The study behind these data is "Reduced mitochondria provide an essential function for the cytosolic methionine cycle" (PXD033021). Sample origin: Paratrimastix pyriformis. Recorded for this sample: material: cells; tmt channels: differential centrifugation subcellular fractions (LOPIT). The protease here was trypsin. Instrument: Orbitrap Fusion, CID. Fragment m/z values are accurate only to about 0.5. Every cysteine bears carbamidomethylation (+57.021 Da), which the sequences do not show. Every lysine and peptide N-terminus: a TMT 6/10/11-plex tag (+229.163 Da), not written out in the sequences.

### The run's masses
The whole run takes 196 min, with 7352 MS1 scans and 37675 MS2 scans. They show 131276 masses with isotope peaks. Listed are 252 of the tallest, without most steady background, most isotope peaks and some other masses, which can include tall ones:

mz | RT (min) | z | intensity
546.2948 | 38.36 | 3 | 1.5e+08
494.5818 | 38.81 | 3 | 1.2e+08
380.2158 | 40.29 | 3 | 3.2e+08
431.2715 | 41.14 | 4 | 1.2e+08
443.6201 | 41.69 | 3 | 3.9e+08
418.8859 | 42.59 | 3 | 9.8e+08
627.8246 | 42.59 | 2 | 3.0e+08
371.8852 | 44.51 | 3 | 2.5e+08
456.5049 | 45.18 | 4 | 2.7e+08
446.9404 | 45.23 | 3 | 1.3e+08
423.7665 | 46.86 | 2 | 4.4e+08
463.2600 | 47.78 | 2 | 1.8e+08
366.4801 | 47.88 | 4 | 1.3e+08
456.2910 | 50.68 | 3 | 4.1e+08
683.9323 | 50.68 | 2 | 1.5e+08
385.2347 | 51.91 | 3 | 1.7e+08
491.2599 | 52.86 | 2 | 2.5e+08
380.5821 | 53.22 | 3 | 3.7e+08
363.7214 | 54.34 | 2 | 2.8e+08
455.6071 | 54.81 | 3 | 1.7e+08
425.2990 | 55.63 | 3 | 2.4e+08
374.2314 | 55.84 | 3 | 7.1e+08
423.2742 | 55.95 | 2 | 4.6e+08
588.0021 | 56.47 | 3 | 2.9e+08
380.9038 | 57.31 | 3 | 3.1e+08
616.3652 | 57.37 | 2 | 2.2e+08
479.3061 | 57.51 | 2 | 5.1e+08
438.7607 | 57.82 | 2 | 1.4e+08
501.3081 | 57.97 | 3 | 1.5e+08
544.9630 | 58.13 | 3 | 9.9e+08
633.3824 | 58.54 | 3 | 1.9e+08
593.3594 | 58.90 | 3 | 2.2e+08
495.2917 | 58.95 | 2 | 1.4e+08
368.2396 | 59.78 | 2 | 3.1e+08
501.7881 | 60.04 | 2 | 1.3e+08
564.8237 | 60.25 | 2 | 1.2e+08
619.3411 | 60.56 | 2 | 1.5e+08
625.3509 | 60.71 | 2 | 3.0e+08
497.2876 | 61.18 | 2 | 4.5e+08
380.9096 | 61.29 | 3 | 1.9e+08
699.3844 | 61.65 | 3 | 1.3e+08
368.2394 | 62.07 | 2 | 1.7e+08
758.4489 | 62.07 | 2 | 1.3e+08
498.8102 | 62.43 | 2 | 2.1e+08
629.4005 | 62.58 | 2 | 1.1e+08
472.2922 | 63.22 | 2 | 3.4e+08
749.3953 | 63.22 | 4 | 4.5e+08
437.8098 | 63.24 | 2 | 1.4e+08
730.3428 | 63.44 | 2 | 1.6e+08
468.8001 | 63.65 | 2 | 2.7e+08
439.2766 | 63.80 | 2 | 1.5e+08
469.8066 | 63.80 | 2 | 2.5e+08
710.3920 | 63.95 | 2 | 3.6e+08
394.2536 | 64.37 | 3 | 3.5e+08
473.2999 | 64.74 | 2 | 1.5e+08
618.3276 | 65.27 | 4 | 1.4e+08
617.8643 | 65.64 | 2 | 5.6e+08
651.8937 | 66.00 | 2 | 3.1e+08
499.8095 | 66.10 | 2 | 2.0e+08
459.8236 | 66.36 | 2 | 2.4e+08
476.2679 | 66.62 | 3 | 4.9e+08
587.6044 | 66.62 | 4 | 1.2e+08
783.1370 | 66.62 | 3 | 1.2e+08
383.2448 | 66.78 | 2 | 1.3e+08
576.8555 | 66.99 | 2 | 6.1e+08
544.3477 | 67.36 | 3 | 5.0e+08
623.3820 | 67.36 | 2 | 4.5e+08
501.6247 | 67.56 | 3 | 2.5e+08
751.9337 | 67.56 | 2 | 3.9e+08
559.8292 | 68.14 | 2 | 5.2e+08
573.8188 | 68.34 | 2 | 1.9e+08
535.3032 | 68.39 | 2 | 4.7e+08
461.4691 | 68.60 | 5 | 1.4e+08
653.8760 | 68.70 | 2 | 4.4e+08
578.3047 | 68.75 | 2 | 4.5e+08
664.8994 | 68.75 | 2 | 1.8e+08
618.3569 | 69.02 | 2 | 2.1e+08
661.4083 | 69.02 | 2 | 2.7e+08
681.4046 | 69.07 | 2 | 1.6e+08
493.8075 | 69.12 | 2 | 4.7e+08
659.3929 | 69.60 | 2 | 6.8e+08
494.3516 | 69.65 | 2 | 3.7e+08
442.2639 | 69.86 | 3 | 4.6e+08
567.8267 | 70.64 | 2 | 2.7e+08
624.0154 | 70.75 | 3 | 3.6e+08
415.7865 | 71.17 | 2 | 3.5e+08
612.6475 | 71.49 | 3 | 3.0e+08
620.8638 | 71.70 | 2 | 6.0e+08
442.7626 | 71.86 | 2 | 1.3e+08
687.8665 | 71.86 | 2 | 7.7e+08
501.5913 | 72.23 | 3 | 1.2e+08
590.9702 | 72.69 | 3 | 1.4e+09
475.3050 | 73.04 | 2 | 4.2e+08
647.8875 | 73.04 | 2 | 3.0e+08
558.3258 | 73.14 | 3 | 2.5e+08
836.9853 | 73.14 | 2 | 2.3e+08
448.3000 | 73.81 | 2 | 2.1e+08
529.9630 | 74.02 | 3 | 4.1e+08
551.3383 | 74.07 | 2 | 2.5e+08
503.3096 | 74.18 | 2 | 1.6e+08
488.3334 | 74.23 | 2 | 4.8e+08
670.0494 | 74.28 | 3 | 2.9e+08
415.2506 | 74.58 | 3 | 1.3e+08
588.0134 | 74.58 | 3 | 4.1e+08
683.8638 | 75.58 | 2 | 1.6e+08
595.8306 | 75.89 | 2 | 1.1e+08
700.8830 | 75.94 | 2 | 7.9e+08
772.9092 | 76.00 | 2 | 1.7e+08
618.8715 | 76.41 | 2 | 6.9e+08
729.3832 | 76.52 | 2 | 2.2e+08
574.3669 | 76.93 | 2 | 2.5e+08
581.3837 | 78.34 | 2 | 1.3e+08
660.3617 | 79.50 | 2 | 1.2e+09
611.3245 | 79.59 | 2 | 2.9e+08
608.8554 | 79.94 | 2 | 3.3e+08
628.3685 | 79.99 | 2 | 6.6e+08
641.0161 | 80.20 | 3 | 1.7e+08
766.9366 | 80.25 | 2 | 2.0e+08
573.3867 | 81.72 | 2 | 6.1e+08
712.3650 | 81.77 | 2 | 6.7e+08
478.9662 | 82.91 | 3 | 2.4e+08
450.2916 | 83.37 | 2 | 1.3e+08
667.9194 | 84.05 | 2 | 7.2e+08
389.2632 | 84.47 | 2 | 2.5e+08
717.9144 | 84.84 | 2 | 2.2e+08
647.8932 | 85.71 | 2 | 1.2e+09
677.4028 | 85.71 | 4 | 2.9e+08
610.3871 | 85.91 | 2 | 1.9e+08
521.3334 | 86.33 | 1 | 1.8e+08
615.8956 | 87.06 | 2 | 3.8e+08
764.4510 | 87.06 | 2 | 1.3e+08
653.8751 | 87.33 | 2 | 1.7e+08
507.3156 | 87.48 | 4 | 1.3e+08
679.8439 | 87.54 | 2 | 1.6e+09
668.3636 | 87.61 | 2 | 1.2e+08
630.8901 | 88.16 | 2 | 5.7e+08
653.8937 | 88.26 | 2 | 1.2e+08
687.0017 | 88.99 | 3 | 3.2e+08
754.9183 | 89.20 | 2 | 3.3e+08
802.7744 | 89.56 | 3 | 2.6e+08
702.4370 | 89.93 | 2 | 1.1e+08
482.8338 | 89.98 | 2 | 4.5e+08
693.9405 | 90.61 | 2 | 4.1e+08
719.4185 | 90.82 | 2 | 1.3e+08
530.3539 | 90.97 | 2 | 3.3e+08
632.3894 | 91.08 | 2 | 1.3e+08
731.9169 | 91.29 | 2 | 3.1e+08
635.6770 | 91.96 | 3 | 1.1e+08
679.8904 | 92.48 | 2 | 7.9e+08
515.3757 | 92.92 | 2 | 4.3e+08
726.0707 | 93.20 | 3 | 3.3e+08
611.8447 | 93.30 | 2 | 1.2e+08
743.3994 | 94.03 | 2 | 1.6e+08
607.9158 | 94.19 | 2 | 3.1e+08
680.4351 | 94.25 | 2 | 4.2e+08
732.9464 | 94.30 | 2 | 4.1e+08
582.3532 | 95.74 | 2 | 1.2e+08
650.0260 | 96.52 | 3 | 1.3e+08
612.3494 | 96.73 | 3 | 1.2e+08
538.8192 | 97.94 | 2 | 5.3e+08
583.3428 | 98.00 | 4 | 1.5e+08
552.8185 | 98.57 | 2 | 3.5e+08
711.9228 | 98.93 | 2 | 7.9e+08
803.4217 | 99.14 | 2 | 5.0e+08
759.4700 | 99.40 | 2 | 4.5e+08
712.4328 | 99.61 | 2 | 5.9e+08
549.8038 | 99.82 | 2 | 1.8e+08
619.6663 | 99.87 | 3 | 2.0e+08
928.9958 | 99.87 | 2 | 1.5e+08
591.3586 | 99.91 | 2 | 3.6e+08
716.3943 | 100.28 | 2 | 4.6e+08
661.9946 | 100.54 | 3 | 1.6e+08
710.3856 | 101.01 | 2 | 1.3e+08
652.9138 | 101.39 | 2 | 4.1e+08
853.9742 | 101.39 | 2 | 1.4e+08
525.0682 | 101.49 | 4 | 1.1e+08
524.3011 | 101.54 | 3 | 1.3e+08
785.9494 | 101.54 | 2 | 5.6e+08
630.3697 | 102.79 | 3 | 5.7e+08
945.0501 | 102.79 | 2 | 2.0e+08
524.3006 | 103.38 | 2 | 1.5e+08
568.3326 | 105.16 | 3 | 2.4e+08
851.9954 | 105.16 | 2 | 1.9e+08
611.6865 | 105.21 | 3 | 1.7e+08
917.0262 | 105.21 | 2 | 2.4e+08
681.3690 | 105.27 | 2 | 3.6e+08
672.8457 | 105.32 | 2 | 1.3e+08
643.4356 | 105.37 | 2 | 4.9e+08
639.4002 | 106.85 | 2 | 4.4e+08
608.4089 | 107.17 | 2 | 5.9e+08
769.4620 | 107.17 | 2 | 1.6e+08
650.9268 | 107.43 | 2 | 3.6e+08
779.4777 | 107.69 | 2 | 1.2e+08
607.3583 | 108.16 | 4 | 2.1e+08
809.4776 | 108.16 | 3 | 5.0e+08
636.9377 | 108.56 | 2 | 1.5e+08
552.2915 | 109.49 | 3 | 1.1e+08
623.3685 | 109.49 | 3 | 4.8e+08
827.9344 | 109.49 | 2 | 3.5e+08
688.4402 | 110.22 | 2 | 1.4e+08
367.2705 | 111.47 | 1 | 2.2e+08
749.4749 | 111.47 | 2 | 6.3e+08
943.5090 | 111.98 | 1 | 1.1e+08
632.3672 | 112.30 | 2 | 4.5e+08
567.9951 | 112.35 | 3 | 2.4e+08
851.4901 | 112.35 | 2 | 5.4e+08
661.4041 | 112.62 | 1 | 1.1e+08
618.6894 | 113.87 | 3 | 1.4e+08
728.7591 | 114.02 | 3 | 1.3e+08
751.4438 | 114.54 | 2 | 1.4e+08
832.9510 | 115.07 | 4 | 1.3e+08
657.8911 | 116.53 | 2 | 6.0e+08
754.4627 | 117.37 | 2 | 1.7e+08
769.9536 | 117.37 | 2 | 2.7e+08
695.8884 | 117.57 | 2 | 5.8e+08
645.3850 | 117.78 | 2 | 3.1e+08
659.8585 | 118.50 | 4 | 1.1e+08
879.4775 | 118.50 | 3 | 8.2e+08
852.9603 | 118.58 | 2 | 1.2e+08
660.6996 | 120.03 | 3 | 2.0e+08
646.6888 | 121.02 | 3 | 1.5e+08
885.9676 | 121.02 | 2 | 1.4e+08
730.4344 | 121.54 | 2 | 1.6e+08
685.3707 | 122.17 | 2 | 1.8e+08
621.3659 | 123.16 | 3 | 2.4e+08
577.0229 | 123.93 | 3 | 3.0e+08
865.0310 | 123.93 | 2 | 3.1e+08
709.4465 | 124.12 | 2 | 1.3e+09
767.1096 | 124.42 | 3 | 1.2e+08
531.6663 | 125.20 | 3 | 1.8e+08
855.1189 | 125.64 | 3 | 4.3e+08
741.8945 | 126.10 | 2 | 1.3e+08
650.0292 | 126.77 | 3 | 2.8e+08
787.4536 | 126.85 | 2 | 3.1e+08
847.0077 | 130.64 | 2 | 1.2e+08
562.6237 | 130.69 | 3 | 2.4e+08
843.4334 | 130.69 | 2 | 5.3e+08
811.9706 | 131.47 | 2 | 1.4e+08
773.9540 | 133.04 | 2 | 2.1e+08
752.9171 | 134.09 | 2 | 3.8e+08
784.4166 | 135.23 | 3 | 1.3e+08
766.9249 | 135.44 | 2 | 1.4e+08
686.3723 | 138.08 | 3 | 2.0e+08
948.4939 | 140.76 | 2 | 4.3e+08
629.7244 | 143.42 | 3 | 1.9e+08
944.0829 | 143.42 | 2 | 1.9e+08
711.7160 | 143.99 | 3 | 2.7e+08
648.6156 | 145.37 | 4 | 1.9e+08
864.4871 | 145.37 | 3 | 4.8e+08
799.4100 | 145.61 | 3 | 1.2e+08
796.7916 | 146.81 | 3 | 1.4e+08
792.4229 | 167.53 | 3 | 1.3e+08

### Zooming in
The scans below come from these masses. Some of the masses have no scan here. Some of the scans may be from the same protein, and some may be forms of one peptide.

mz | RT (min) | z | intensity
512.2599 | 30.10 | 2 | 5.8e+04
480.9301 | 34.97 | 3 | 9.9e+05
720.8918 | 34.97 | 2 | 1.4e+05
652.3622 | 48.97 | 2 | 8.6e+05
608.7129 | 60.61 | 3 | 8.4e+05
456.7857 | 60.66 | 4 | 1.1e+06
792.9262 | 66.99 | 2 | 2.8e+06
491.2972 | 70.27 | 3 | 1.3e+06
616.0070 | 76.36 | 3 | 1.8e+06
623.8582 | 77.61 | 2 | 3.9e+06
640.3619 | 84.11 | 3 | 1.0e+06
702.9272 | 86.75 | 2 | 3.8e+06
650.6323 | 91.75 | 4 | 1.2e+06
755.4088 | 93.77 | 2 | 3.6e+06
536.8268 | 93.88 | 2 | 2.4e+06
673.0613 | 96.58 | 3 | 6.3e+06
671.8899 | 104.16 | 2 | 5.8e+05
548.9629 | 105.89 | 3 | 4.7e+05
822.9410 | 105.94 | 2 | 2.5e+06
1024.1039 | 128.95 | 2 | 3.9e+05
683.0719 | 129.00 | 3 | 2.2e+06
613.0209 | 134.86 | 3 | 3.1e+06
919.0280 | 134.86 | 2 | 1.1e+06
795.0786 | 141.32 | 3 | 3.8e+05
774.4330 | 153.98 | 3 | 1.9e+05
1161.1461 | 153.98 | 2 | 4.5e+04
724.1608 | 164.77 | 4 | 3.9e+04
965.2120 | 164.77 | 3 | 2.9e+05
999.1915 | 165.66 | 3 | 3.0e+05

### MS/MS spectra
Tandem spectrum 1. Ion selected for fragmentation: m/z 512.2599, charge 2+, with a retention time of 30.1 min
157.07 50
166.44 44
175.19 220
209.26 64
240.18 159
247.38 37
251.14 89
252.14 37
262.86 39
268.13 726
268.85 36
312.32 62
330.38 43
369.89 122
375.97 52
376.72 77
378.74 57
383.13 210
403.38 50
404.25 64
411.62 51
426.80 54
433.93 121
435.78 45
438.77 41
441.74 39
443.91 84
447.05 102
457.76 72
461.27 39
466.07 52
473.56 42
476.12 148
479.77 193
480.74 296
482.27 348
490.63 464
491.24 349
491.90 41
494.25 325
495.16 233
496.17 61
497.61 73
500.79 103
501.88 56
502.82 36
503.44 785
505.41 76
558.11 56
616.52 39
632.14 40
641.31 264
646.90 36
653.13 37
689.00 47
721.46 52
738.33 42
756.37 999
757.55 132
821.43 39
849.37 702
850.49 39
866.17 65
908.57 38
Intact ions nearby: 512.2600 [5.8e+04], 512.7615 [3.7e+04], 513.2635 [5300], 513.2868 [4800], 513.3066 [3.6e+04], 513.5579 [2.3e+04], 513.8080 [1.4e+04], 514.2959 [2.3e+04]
Plausible peptides: unknown

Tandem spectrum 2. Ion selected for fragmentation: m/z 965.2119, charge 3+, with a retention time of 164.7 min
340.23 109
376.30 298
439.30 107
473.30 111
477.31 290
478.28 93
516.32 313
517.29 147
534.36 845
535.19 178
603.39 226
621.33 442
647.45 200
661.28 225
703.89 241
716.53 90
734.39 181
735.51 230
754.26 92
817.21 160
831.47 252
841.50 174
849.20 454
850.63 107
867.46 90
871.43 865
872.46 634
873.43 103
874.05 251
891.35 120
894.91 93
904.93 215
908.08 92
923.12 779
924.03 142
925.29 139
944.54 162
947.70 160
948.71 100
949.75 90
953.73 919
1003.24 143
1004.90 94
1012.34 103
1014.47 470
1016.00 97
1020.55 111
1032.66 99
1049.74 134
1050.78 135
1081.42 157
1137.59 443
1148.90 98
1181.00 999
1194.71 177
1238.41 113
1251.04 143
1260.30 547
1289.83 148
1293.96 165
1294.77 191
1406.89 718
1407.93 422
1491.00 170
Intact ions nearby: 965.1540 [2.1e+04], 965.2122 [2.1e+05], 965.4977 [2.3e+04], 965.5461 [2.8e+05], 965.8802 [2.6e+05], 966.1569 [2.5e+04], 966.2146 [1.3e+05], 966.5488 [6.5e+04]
Plausible peptides:
- GASSEPLPPEVLPELVSLDLSGTK	99%
Annotated peaks:
376.30,y1 +K
477.31,y2 +T
534.36,y3 +G
621.33,y4 +S
734.39,y5 +L
850.63,y14++
1012.34,y17++ +PPE
661.28,b5
871.43,b7 +PL
1194.71,b10 +PPE
1406.89,b12 +VL
703.89,b12++
817.21,b14++ +PE
923.12,b16++ +LV
1137.59,b20++
1181.00,b21++ +S
516.32,y3-H2O
831.47,y6-H2O
944.54,y7-H2O
735.51,y12-H2O++
841.50,y14-H2O++
1003.24,y17-H2O++
340.23,b2-H2O
478.28,y2 isotope
535.19,y3 isotope
1407.93,b12 isotope

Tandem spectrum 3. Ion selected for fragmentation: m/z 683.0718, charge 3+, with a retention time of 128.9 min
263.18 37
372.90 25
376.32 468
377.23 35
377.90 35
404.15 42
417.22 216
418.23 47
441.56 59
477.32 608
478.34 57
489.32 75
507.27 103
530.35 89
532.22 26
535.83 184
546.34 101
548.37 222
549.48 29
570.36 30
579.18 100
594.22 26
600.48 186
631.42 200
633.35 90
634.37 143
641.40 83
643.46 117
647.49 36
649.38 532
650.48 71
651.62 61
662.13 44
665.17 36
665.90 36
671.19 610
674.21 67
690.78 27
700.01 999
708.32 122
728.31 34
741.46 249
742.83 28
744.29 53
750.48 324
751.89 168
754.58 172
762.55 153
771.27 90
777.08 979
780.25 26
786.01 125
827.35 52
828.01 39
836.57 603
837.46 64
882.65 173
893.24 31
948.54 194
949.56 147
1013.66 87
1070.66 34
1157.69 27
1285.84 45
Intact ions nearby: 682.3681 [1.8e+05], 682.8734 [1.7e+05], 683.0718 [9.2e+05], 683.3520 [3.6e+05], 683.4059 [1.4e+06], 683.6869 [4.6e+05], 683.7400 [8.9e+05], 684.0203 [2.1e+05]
Plausible peptides:
- IGAGLIQMGSQITATK	99%
Annotated peaks:
376.32,y1 +K
477.32,y2 +T
548.37,y3 +A
649.38,y4 +T
762.55,y5 +I
489.32,y7++ +SQ
647.49,y10++ +QMG
641.40,b5
754.58,b6 +I
882.65,b7 +Q
1013.66,b8 +M
507.27,b8++
1070.66,b9 +G
535.83,b9++
1157.69,b10 +S
579.18,b10++
1285.84,b11 +Q
643.46,b11++
700.01,b12++ +I
750.48,b13++ +T
786.01,b14++ +A
836.57,b15++ +T
530.35,y3-H2O
631.42,y4-H2O
570.36,b10-H2O++
634.37,b11-H2O++
741.46,b13-H2O++
777.08,b14-H2O++
377.23,y1 isotope
478.34,y2 isotope
549.48,y3 isotope
650.48,y4 isotope

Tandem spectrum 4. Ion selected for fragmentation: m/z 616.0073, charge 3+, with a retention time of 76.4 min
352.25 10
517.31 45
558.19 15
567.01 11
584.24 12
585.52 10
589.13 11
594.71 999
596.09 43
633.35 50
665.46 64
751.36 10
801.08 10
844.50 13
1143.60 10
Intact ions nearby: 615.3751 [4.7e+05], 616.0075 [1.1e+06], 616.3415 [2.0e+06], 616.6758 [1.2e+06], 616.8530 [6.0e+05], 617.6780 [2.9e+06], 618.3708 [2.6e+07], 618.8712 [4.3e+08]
Plausible peptides:
- M[Oxidation]IGRPVSEVDATLGR	90%
Annotated peaks:
517.31,y5
1143.60,y11
665.46,b10++

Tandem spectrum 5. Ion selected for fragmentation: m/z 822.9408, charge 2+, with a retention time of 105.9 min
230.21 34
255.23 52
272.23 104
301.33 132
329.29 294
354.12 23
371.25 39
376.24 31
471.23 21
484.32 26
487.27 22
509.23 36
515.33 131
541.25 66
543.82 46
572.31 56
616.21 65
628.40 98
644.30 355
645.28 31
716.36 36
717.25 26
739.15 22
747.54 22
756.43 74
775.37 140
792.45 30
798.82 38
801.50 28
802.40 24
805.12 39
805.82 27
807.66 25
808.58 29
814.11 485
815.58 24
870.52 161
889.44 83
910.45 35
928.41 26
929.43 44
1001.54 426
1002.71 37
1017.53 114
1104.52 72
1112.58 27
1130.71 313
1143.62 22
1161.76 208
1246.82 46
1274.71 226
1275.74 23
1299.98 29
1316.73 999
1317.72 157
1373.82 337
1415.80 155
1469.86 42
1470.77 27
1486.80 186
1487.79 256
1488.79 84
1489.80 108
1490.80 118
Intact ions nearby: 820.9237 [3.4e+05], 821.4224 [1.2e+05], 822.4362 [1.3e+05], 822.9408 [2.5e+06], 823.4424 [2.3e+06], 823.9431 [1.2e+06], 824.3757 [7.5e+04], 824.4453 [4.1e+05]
Plausible peptides:
- VWEMNQSGIVPR	99%
Annotated peaks:
272.23,y2 +PR
371.25,y3 +V
484.32,y4 +I
541.25,y5 +G
628.40,y6 +S
756.43,y7 +Q
870.52,y8 +N
1001.54,y9 +M
1130.71,y10 +E
1316.73,y11 +W
329.29,b1 +V
515.33,b2 +W
644.30,b3 +E
775.37,b4 +M
889.44,b5 +N
1017.53,b6 +Q
1104.52,b7 +S
1161.76,b8 +G
1274.71,b9 +I
1373.82,b10 +V
1470.77,b11 +P
255.23,y2-NH3
1112.58,y10-H2O
1143.62,b8-H2O
301.33,a1
487.27,a2
747.54,a4
814.11,precursor-H2O++
645.28,b3 isotope
1002.71,y9 isotope
1275.74,b9 isotope
1317.72,y11 isotope

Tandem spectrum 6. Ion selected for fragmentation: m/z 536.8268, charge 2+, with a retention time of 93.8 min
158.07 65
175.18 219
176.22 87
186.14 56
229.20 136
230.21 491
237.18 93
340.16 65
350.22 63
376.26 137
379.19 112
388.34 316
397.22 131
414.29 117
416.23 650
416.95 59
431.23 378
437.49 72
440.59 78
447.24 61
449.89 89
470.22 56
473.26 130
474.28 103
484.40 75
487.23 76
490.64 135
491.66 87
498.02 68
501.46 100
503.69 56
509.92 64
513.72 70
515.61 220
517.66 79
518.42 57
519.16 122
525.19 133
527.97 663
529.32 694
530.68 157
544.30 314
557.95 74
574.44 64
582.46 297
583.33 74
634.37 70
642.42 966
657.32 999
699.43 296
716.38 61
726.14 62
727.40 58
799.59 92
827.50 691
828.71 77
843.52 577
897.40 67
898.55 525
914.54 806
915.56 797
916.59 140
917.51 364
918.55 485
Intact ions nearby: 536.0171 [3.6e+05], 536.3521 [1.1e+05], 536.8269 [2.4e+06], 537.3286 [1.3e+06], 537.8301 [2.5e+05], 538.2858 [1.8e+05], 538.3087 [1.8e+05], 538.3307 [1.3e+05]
Plausible peptides:
- WLLGQAR	99%
Annotated peaks:
175.18,y1 +R
431.23,y4 +GQA
544.30,y5 +L
657.32,y6 +L
416.23,b1 +W
529.32,b2 +L
642.42,b3 +L
699.43,b4 +G
827.50,b5 +Q
898.55,b6 +A
158.07,y1-NH3
229.20,y2-NH3
388.34,a1
501.46,a2
527.97,precursor-H2O++

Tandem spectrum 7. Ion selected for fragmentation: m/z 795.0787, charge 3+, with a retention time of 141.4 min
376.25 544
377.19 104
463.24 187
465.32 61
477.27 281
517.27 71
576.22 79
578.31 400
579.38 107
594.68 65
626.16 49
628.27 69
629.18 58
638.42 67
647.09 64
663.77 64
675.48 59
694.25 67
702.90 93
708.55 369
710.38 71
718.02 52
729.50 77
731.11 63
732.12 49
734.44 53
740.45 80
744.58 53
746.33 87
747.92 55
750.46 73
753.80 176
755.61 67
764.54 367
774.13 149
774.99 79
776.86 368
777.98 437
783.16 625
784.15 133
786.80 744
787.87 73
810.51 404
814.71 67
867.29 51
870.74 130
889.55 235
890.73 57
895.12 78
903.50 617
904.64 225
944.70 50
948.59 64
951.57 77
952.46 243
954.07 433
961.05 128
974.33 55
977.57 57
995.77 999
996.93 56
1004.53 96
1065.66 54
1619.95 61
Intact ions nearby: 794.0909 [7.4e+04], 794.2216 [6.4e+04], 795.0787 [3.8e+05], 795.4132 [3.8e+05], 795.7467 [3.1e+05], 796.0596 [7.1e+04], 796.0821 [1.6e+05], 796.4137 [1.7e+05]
Plausible peptides: unidentified

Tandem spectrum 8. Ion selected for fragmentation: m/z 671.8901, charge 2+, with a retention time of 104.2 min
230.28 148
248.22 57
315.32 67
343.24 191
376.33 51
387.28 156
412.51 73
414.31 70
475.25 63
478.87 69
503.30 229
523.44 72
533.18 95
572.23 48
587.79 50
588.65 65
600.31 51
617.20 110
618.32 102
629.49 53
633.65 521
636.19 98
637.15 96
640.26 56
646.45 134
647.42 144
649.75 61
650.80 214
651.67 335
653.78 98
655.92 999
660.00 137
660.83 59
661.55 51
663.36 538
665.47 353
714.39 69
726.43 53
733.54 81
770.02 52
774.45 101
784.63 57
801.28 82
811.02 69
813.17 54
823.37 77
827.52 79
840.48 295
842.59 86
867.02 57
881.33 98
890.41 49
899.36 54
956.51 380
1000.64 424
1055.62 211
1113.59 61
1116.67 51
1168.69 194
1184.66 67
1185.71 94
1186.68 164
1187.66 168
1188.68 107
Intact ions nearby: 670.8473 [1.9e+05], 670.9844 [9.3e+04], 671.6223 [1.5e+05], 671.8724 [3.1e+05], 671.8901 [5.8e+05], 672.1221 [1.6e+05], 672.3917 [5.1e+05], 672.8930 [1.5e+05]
Plausible peptides:
- LCPNLEVLR	95%
Annotated peaks:
387.28,y3 +VLR
629.49,y5 +LE
840.48,y7 +PN
1000.64,y8 +C
343.24,b1 +L
503.30,b2 +C
600.31,b3 +P
714.39,b4 +N
827.52,b5 +L
956.51,b6 +E
1055.62,b7 +V
1168.69,b8 +L
726.43,y6-NH3
475.25,a2
663.36,precursor-H2O++

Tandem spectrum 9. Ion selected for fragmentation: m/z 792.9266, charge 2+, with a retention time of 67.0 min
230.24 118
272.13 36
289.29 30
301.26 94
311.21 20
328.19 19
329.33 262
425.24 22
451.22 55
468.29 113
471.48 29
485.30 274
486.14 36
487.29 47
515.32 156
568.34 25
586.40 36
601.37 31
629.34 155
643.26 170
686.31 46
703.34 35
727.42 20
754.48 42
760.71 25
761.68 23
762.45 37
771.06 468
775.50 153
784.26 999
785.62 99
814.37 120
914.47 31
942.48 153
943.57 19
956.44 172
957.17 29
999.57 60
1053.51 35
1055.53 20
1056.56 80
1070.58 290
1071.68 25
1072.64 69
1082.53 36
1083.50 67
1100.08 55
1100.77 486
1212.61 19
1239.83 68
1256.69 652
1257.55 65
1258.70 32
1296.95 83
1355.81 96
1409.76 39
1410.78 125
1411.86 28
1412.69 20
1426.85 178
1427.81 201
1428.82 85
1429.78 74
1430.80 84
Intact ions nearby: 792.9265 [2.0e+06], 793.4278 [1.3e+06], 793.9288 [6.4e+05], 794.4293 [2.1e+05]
Plausible peptides:
- VWNGQQGTPVNR	99%
Annotated peaks:
289.29,y2 +NR
485.30,y4 +PV
586.40,y5 +T
643.26,y6 +G
771.06,y7 +Q
956.44,y9 +GQ
1070.58,y10 +N
1256.69,y11 +W
329.33,b1 +V
515.32,b2 +W
629.34,b3 +N
686.31,b4 +G
814.37,b5 +Q
942.48,b6 +Q
999.57,b7 +G
1100.77,b8 +T
1296.95,b10 +PV
1410.78,b11 +N
272.13,y2-NH3
468.29,y4-NH3
568.34,y5-H2O
754.48,y7-NH3
1053.51,y10-NH3
1082.53,b8-H2O
1083.50,b8-NH3
301.26,a1
487.29,a2
601.37,a3
914.47,a6
1072.64,a8
784.26,precursor-H2O++
486.14,y4 isotope
943.57,b6 isotope
1071.68,y10 isotope
1257.55,y11 isotope
1411.86,b11 isotope

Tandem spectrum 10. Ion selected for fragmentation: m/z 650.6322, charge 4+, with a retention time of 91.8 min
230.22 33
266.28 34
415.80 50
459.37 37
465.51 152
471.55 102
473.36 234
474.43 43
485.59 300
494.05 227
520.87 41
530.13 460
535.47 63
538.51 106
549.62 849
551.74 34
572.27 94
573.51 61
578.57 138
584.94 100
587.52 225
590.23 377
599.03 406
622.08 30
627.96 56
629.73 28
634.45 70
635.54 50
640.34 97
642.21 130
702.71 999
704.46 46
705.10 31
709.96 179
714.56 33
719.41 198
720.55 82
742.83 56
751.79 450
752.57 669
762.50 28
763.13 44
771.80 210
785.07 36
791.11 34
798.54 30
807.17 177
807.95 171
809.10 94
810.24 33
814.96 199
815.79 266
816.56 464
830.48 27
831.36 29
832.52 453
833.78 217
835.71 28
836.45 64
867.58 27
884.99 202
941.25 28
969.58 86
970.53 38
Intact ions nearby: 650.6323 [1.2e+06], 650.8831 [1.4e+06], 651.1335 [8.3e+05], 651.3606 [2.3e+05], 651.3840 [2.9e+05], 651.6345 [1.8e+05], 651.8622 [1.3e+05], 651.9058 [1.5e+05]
Plausible peptides:
- TQIFLHQVTEDEVKPK	99%
Annotated peaks:
473.36,y2 +PK
830.48,y3 +K
465.51,y4++ +V
530.13,y5++ +E
587.52,y6++ +D
702.71,y8++ +TE
751.79,y9++ +V
815.79,y10++ +Q
884.99,y11++ +H
941.25,y12++ +L
459.37,b2 +TQ
572.27,b3 +I
719.41,b4 +F
832.52,b5 +L
969.58,b6 +H
485.59,b6++
549.62,b7++ +Q
599.03,b8++ +V
771.80,b11++ +TED
709.96,b14+++ +EVK
807.17,y10-H2O++
640.34,b9-H2O++
474.43,y2 isotope
720.55,b4 isotope
970.53,b6 isotope

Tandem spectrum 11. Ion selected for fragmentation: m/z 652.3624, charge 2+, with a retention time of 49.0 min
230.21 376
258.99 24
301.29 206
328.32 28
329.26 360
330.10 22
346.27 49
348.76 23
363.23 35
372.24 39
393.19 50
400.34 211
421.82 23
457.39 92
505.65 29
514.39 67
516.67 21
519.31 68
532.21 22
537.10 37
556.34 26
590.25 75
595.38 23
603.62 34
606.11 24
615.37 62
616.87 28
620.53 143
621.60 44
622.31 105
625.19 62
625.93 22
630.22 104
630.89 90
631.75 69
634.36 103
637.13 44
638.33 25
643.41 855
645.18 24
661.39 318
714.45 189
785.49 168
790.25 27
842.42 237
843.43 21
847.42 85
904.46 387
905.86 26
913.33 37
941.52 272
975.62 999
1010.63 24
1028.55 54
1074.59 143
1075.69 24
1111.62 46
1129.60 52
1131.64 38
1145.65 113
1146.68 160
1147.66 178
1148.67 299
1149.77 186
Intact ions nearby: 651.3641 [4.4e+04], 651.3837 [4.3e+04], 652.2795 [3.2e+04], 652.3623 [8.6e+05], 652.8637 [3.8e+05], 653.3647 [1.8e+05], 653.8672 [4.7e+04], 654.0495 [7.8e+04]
Plausible peptides:
- VAGGEAAGVSTR	99%
Annotated peaks:
363.23,y3 +STR
519.31,y5 +GV
661.39,y7 +AA
847.42,y9 +GE
904.46,y10 +G
975.62,y11 +A
329.26,b1 +V
400.34,b2 +A
457.39,b3 +G
514.39,b4 +G
714.45,b6 +EA
785.49,b7 +A
842.42,b8 +G
941.52,b9 +V
1028.55,b10 +S
1129.60,b11 +T
346.27,y3-NH3
1010.63,b10-H2O
1111.62,b11-H2O
301.29,a1
372.24,a2
615.37,a5
843.43,b8 isotope

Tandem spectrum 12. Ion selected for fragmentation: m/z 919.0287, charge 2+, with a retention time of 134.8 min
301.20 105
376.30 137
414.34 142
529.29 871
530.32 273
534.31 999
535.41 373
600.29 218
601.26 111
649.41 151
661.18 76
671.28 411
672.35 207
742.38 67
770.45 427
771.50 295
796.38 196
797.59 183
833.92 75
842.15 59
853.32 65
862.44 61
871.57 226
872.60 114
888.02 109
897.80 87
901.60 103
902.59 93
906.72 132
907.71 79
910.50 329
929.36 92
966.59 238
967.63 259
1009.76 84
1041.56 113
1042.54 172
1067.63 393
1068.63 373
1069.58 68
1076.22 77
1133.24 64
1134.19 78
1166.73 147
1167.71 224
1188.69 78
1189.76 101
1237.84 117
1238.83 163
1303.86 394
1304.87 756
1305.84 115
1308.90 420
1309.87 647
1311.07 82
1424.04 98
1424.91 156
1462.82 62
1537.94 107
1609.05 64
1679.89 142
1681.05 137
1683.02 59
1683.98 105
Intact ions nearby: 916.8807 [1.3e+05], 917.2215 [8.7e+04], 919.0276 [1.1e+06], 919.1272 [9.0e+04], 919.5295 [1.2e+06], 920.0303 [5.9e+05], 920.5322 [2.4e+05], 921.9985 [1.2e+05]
Plausible peptides:
- ALDAAVTGLFDGTK	99%
Annotated peaks:
376.30,y1 +K
534.31,y3 +GT
649.41,y4 +D
796.38,y5 +F
966.59,y7 +GL
1067.63,y8 +T
1166.73,y9 +V
1237.84,y10 +A
1308.90,y11 +A
301.20,b1 +A
414.34,b2 +L
529.29,b3 +D
600.29,b4 +A
671.28,b5 +A
770.45,b6 +V
871.57,b7 +T
1041.56,b9 +GL
1188.69,b10 +F
1303.86,b11 +D
853.32,b7-H2O
742.38,a6
530.32,b3 isotope
535.41,y3 isotope
601.26,b4 isotope
672.35,b5 isotope
872.60,b7 isotope

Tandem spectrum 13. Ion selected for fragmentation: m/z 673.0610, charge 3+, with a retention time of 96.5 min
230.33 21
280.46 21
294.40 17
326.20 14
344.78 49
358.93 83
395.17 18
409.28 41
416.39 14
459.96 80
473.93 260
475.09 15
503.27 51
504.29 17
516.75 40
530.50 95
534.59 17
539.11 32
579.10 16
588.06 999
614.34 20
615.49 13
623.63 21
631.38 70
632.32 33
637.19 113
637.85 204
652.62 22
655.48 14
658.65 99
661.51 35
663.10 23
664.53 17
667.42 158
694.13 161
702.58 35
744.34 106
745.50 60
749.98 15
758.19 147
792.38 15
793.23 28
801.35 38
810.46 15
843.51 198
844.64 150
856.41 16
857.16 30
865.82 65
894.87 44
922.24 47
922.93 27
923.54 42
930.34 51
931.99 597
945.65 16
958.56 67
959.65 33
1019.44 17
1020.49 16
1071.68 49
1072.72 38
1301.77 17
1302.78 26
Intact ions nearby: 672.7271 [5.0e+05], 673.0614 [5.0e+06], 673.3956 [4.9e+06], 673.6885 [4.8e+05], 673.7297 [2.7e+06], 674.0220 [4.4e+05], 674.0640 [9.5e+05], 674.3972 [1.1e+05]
Plausible peptides:
- KETELDVLQSQLR	99%
Annotated peaks:
503.27,y4
631.38,y5 +Q
744.34,y6 +L
843.51,y7 +V
958.56,y8 +D
1071.68,y9 +L
1301.77,y11 +TE
358.93,b2++ +KE
409.28,b3++ +T
473.93,b4++ +E
530.50,b5++ +L
588.06,b6++ +D
637.85,b7++ +V
694.13,b8++ +L
758.19,b9++ +Q
922.24,b12++ +SQL
667.42,precursor-H2O+++
504.29,y4 isotope
632.32,y5 isotope
745.50,y6 isotope
959.65,y8 isotope
1072.72,y9 isotope

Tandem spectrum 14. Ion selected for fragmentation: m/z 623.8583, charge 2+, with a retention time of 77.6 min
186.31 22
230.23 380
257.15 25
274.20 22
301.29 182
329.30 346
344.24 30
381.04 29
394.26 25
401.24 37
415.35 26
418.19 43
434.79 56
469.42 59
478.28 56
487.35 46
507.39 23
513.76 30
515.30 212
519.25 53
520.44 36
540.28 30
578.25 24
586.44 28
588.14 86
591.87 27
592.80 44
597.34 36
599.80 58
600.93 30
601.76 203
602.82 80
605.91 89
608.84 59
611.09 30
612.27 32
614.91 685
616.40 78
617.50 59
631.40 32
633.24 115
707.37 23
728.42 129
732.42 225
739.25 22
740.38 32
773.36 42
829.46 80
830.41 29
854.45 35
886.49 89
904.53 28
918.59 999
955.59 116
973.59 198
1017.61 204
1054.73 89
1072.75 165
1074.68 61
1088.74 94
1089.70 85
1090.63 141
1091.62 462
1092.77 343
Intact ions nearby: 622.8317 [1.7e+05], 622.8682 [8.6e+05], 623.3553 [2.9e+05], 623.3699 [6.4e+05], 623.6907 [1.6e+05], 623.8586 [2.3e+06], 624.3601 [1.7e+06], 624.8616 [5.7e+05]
Plausible peptides:
- VWVNTGSVR	99%
Annotated peaks:
274.20,y2 +VR
418.19,y4 +GS
519.25,y5 +T
633.24,y6 +N
732.42,y7 +V
918.59,y8 +W
329.30,b1 +V
515.30,b2 +W
728.42,b4 +VN
829.46,b5 +T
886.49,b6 +G
973.59,b7 +S
1072.75,b8 +V
257.15,y2-NH3
344.24,y3-NH3
401.24,y4-NH3
616.40,y6-NH3
955.59,b7-H2O
1054.73,b8-H2O
301.29,a1
487.35,a2
586.44,a3
614.91,precursor-H2O++
830.41,b5 isotope

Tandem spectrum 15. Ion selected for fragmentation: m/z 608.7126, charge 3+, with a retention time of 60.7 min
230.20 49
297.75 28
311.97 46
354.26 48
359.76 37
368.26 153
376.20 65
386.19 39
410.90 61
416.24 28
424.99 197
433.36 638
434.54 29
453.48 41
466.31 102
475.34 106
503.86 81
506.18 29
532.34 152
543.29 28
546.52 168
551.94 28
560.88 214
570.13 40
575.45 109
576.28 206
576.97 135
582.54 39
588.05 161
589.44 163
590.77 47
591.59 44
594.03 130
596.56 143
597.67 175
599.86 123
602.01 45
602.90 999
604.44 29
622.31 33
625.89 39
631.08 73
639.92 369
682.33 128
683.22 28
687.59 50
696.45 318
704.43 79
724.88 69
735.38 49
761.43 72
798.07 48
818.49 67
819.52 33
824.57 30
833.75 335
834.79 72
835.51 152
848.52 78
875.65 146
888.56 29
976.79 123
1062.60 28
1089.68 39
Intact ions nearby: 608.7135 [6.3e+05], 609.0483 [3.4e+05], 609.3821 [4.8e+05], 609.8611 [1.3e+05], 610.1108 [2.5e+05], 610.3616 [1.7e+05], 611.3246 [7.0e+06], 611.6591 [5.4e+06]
Plausible peptides:
- RHVLITGGGTGLGK	99%
Annotated peaks:
433.36,y2 +GK
546.52,y3 +L
704.43,y5 +TG
761.43,y6 +G
818.49,y7 +G
875.65,y8 +G
976.79,y9 +T
1089.68,y10 +I
602.01,y11++ +L
368.26,b4++
424.99,b5++ +I
475.34,b6++ +T
503.86,b7++ +G
532.34,b8++ +G
560.88,b9++ +G
639.92,b11++ +TG
696.45,b12++ +L
604.44,b3-H2O
602.90,precursor-H2O+++
434.54,y2 isotope
819.52,y7 isotope

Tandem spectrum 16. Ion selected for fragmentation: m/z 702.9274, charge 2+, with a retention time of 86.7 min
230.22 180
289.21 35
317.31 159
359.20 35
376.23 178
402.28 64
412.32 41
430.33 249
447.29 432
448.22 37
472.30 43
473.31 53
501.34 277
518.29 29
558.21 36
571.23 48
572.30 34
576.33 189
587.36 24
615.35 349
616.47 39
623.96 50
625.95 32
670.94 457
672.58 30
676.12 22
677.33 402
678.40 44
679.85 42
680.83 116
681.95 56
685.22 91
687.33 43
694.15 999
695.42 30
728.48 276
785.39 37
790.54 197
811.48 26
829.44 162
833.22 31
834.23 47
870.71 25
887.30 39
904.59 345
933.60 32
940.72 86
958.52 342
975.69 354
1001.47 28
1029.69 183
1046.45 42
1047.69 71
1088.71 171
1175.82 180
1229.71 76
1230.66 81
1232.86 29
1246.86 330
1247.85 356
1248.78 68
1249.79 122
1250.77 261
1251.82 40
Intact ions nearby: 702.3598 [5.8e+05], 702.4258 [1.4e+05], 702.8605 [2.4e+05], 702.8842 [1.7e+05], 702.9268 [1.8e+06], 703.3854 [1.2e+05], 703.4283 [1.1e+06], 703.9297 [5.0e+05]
Plausible peptides:
- SLANLTEAK	99%
Annotated peaks:
376.23,y1 +K
447.29,y2 +A
576.33,y3 +E
677.33,y4 +T
790.54,y5 +L
904.59,y6 +N
975.69,y7 +A
1088.71,y8 +L
317.31,b1 +S
430.33,b2 +L
501.34,b3 +A
615.35,b4 +N
728.48,b5 +L
829.44,b6 +T
958.52,b7 +E
1029.69,b8 +A
359.20,y1-NH3
412.32,b2-H2O
811.48,b6-H2O
289.21,a1
402.28,a2
473.31,a3
587.36,a4
694.15,precursor-H2O++
448.22,y2 isotope
616.47,b4 isotope
678.40,y4 isotope

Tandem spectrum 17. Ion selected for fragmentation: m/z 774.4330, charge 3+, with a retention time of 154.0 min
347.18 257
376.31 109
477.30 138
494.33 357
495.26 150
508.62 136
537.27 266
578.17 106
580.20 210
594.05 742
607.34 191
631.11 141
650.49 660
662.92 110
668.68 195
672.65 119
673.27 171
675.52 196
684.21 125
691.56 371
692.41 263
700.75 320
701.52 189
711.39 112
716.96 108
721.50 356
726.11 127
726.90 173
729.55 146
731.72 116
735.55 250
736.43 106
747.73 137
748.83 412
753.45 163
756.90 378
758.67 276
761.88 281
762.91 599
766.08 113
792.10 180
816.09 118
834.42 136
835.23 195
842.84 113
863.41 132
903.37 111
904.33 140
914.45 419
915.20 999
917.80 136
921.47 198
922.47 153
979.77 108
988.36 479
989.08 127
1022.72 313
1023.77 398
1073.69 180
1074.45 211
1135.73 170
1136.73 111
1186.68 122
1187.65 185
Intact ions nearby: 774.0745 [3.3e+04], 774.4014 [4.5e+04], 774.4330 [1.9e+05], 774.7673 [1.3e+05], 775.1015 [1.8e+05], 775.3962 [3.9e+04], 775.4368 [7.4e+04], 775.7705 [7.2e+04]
Plausible peptides:
- QYGLGPNGGILTSLNLFATR	99%
Annotated peaks:
347.18,y3 +ATR
494.33,y4 +F
607.34,y5 +L
721.50,y6 +N
834.42,y7 +L
921.47,y8 +S
1022.72,y9 +T
1135.73,y10 +L
816.09,y16++
691.56,b4
1073.69,b9
1186.68,b10 +I
594.05,b10++
650.49,b11++ +L
700.75,b12++ +T
914.45,b16++
988.36,b17++ +F
1023.77,b18++ +A
1074.45,b19++ +T
477.30,y4-NH3
495.26,y4 isotope
1136.73,y10 isotope

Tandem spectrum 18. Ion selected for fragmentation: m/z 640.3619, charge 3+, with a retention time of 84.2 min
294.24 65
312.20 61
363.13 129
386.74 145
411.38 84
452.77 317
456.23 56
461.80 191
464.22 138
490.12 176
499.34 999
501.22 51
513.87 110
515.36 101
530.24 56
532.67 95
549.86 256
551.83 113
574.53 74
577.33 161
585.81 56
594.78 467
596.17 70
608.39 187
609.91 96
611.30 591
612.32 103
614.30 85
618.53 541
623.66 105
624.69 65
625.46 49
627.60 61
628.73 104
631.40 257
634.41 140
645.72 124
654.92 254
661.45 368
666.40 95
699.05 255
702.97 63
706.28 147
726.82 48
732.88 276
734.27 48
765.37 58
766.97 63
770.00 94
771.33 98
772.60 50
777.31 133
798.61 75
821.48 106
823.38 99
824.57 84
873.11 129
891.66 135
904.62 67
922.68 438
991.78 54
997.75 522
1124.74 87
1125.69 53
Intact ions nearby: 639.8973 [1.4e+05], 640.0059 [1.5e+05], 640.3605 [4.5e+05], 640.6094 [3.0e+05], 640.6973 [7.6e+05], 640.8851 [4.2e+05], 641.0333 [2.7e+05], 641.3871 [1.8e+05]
Plausible peptides:
- HLMPLTPEQQQIVR	99%
Annotated peaks:
515.36,y4
771.33,y6 +QQ
997.75,y8 +PE
499.34,y8++
549.86,y9++ +T
654.92,y11++ +PL
777.31,y13++ +LM
611.30,b3 +HLM
821.48,b5 +PL
411.38,b5++
922.68,b6 +T
461.80,b6++
702.97,b10++
766.97,b11++ +Q
873.11,b13++ +IV
904.62,b6-H2O
612.32,b3 isotope

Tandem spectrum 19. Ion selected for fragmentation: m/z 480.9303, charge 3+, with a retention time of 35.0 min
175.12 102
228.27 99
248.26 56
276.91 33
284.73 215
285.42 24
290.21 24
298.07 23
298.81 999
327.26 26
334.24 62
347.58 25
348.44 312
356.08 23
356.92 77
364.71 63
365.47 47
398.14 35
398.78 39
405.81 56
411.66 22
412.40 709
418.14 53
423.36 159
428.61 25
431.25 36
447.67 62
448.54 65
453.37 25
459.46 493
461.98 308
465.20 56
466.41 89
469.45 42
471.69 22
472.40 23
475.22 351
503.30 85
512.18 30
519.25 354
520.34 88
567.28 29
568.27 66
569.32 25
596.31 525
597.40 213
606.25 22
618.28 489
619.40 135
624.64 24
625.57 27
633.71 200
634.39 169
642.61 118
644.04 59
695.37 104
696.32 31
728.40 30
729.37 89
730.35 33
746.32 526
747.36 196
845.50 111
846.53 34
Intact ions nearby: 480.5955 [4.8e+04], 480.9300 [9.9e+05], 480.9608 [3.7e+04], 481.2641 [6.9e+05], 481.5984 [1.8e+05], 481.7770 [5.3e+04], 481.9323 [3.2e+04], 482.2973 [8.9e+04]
Plausible peptides:
- TGAHVQVTQDR	99%
Annotated peaks:
175.12,y1 +R
290.21,y2 +D
418.14,y3 +Q
519.25,y4 +T
618.28,y5 +V
746.32,y6 +Q
845.50,y7 +V
423.36,y7++
596.31,b4
298.81,b4++
695.37,b5 +V
348.44,b5++
412.40,b6++ +Q
461.98,b7++ +V
633.71,b10++ +TQD
728.40,y6-H2O
729.37,y6-NH3
503.30,b8-H2O++
431.25,a3
475.22,precursor-H2O+++
520.34,y4 isotope
597.40,b4 isotope
619.40,y5 isotope
696.32,b5 isotope
730.35,y6-NH3 isotope
747.36,y6 isotope
846.53,y7 isotope

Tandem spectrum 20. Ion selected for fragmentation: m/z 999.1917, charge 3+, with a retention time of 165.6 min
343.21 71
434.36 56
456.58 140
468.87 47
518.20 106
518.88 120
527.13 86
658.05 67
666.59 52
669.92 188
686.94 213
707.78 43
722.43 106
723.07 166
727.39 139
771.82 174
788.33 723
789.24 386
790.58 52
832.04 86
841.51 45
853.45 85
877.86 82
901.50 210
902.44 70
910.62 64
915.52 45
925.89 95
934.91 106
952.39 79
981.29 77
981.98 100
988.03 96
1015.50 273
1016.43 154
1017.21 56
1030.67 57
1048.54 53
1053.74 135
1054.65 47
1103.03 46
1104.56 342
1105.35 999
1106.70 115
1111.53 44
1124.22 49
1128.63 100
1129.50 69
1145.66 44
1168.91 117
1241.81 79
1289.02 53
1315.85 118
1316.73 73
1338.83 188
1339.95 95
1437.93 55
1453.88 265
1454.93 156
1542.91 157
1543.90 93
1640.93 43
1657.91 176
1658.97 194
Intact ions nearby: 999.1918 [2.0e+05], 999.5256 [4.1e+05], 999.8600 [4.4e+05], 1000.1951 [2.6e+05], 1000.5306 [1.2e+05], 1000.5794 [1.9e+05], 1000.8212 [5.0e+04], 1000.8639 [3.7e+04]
Plausible peptides:
- LLPGGGETVDFGAVDPLLNLPEQSGDR	99%
Annotated peaks:
434.36,y4
788.33,y7 +PEQ
901.50,y8 +L
1015.50,y9 +N
1128.63,y10 +L
1241.81,y11 +L
1338.83,y12 +P
669.92,y12++
1453.88,y13 +D
727.39,y13++
456.58,b2 +LL
1053.74,b9
1315.85,b11 +DF
686.94,b12++ +G
722.43,b13++ +A
1542.91,b14 +V
1657.91,b15 +D
934.91,b17++ +PL
1104.56,b20++ +LNL
832.04,y16-H2O++
925.89,b17-H2O++
789.24,y7 isotope
902.44,y8 isotope
1016.43,y9 isotope
1054.65,b9 isotope
1129.50,y10 isotope
1316.73,b11 isotope
1339.95,y12 isotope
1454.93,y13 isotope
1543.90,b14 isotope
1658.97,b15 isotope

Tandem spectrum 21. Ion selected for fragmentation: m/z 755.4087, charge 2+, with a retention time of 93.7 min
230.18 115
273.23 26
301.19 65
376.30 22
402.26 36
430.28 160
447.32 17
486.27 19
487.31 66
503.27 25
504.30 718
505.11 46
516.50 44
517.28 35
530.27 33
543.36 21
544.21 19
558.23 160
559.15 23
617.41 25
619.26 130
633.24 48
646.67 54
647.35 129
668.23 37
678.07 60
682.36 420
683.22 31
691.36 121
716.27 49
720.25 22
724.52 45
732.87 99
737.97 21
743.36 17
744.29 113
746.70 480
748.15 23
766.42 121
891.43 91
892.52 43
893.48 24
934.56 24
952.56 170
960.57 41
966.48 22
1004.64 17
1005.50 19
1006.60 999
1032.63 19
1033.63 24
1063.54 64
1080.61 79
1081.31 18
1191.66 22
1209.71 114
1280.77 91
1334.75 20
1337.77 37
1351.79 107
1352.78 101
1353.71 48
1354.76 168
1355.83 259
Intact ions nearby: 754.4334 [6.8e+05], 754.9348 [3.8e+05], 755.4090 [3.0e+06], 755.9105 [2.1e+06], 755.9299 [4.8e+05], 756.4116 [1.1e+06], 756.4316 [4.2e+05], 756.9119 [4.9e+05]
Plausible peptides: not identified

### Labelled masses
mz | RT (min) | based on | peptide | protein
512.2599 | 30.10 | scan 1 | unlabelled | -
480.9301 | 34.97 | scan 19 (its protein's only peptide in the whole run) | TGAHVQVTQDR | K Homology domain-containing protein (A0ABQ8UU73) (rests on one peptide)
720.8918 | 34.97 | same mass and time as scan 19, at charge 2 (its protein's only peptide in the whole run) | TGAHVQVTQDR | K Homology domain-containing protein (A0ABQ8UU73) (rests on one peptide)
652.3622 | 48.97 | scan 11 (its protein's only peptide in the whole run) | VAGGEAAGVSTR | Tyrosine specific protein phosphatases domain-containing protein (A0ABQ8U9W5) (rests on one peptide)
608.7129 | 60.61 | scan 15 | RHVLITGGGTGLGK | 3-ketodihydrosphingosine reductase (A0ABQ8UCV7)
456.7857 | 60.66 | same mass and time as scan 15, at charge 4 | RHVLITGGGTGLGK | 3-ketodihydrosphingosine reductase (A0ABQ8UCV7)
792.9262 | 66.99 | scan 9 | VWNGQQGTPVNR | Uncharacterized protein (A0ABQ8UEH8)
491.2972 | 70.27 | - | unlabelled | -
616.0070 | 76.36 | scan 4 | M[Oxidation]IGRPVSEVDATLGR | 3-ketodihydrosphingosine reductase (A0ABQ8UCV7)
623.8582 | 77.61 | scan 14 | VWVNTGSVR | Exosome complex exonuclease RRP40 (A0ABQ8UJU9)
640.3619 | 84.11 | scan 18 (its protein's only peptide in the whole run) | HLMPLTPEQQQIVR | NOD3 protein (A0ABQ8UTZ5) (rests on one peptide)
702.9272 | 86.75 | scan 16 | SLANLTEAK | 3-ketodihydrosphingosine reductase (A0ABQ8UCV7)
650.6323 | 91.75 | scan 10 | TQIFLHQVTEDEVKPK | Uncharacterized protein (A0ABQ8UEH8)
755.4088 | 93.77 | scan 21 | unlabelled | -
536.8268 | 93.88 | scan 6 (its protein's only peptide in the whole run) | WLLGQAR | Phosphoenolpyruvate synthase (A0ABQ8UKY7) (rests on one peptide)
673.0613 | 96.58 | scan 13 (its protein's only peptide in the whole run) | KETELDVLQSQLR | Serine/arginine repetitive matrix protein 2 (A0ABQ8UJS0) (rests on one peptide)
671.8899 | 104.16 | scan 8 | LCPNLEVLR | F-box domain-containing protein (A0ABQ8UP95)
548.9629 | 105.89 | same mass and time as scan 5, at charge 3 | VWEMNQSGIVPR | Uncharacterized protein (A0ABQ8UEH8)
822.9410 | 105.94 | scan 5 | VWEMNQSGIVPR | Uncharacterized protein (A0ABQ8UEH8)
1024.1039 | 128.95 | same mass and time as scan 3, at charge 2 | IGAGLIQMGSQITATK | Exosome complex exonuclease RRP40 (A0ABQ8UJU9)
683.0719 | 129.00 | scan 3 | IGAGLIQMGSQITATK | Exosome complex exonuclease RRP40 (A0ABQ8UJU9)
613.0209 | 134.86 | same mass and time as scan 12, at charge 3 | ALDAAVTGLFDGTK | 3-ketodihydrosphingosine reductase (A0ABQ8UCV7)
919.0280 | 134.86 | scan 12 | ALDAAVTGLFDGTK | 3-ketodihydrosphingosine reductase (A0ABQ8UCV7)
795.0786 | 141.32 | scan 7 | unlabelled | -
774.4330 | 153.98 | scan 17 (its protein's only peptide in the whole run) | QYGLGPNGGILTSLNLFATR | GPN-loop GTPase 1 (A0ABQ8UQP3) (rests on one peptide)
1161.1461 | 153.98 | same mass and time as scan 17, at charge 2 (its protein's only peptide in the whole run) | QYGLGPNGGILTSLNLFATR | GPN-loop GTPase 1 (A0ABQ8UQP3) (rests on one peptide)
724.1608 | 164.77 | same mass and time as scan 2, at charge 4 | GASSEPLPPEVLPELVSLDLSGTK | F-box domain-containing protein (A0ABQ8UP95)
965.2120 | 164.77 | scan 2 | GASSEPLPPEVLPELVSLDLSGTK | F-box domain-containing protein (A0ABQ8UP95)
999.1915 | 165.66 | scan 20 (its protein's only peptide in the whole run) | LLPGGGETVDFGAVDPLLNLPEQSGDR | Nucleic acid-binding (A0ABQ8UIN3) (rests on one peptide)

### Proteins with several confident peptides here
- Scans 2 and 8: 2 peptides of F-box domain-containing protein (PAPYR_3665, A0ABQ8UP95). These scans cover residues 89-97 and 355-378 of its 706 residues.
- Scans 3 and 14: 2 peptides of Exosome complex exonuclease RRP40 (PAPYR_6377, A0ABQ8UJU9). These scans cover residues 22-37 and 187-195 of its 1202 residues.
- Scans 4, 12, 15 and 16: 4 peptides of 3-ketodihydrosphingosine reductase (PAPYR_7502, A0ABQ8UCV7). These scans cover residues 150-163, 183-191, 218-231 and 281-295 of its 477 residues.
- Scans 5, 9 and 10: 3 peptides of Uncharacterized protein (PAPYR_6715, A0ABQ8UEH8). These scans cover residues 54-65, 140-151 and 327-342 of its 348 residues.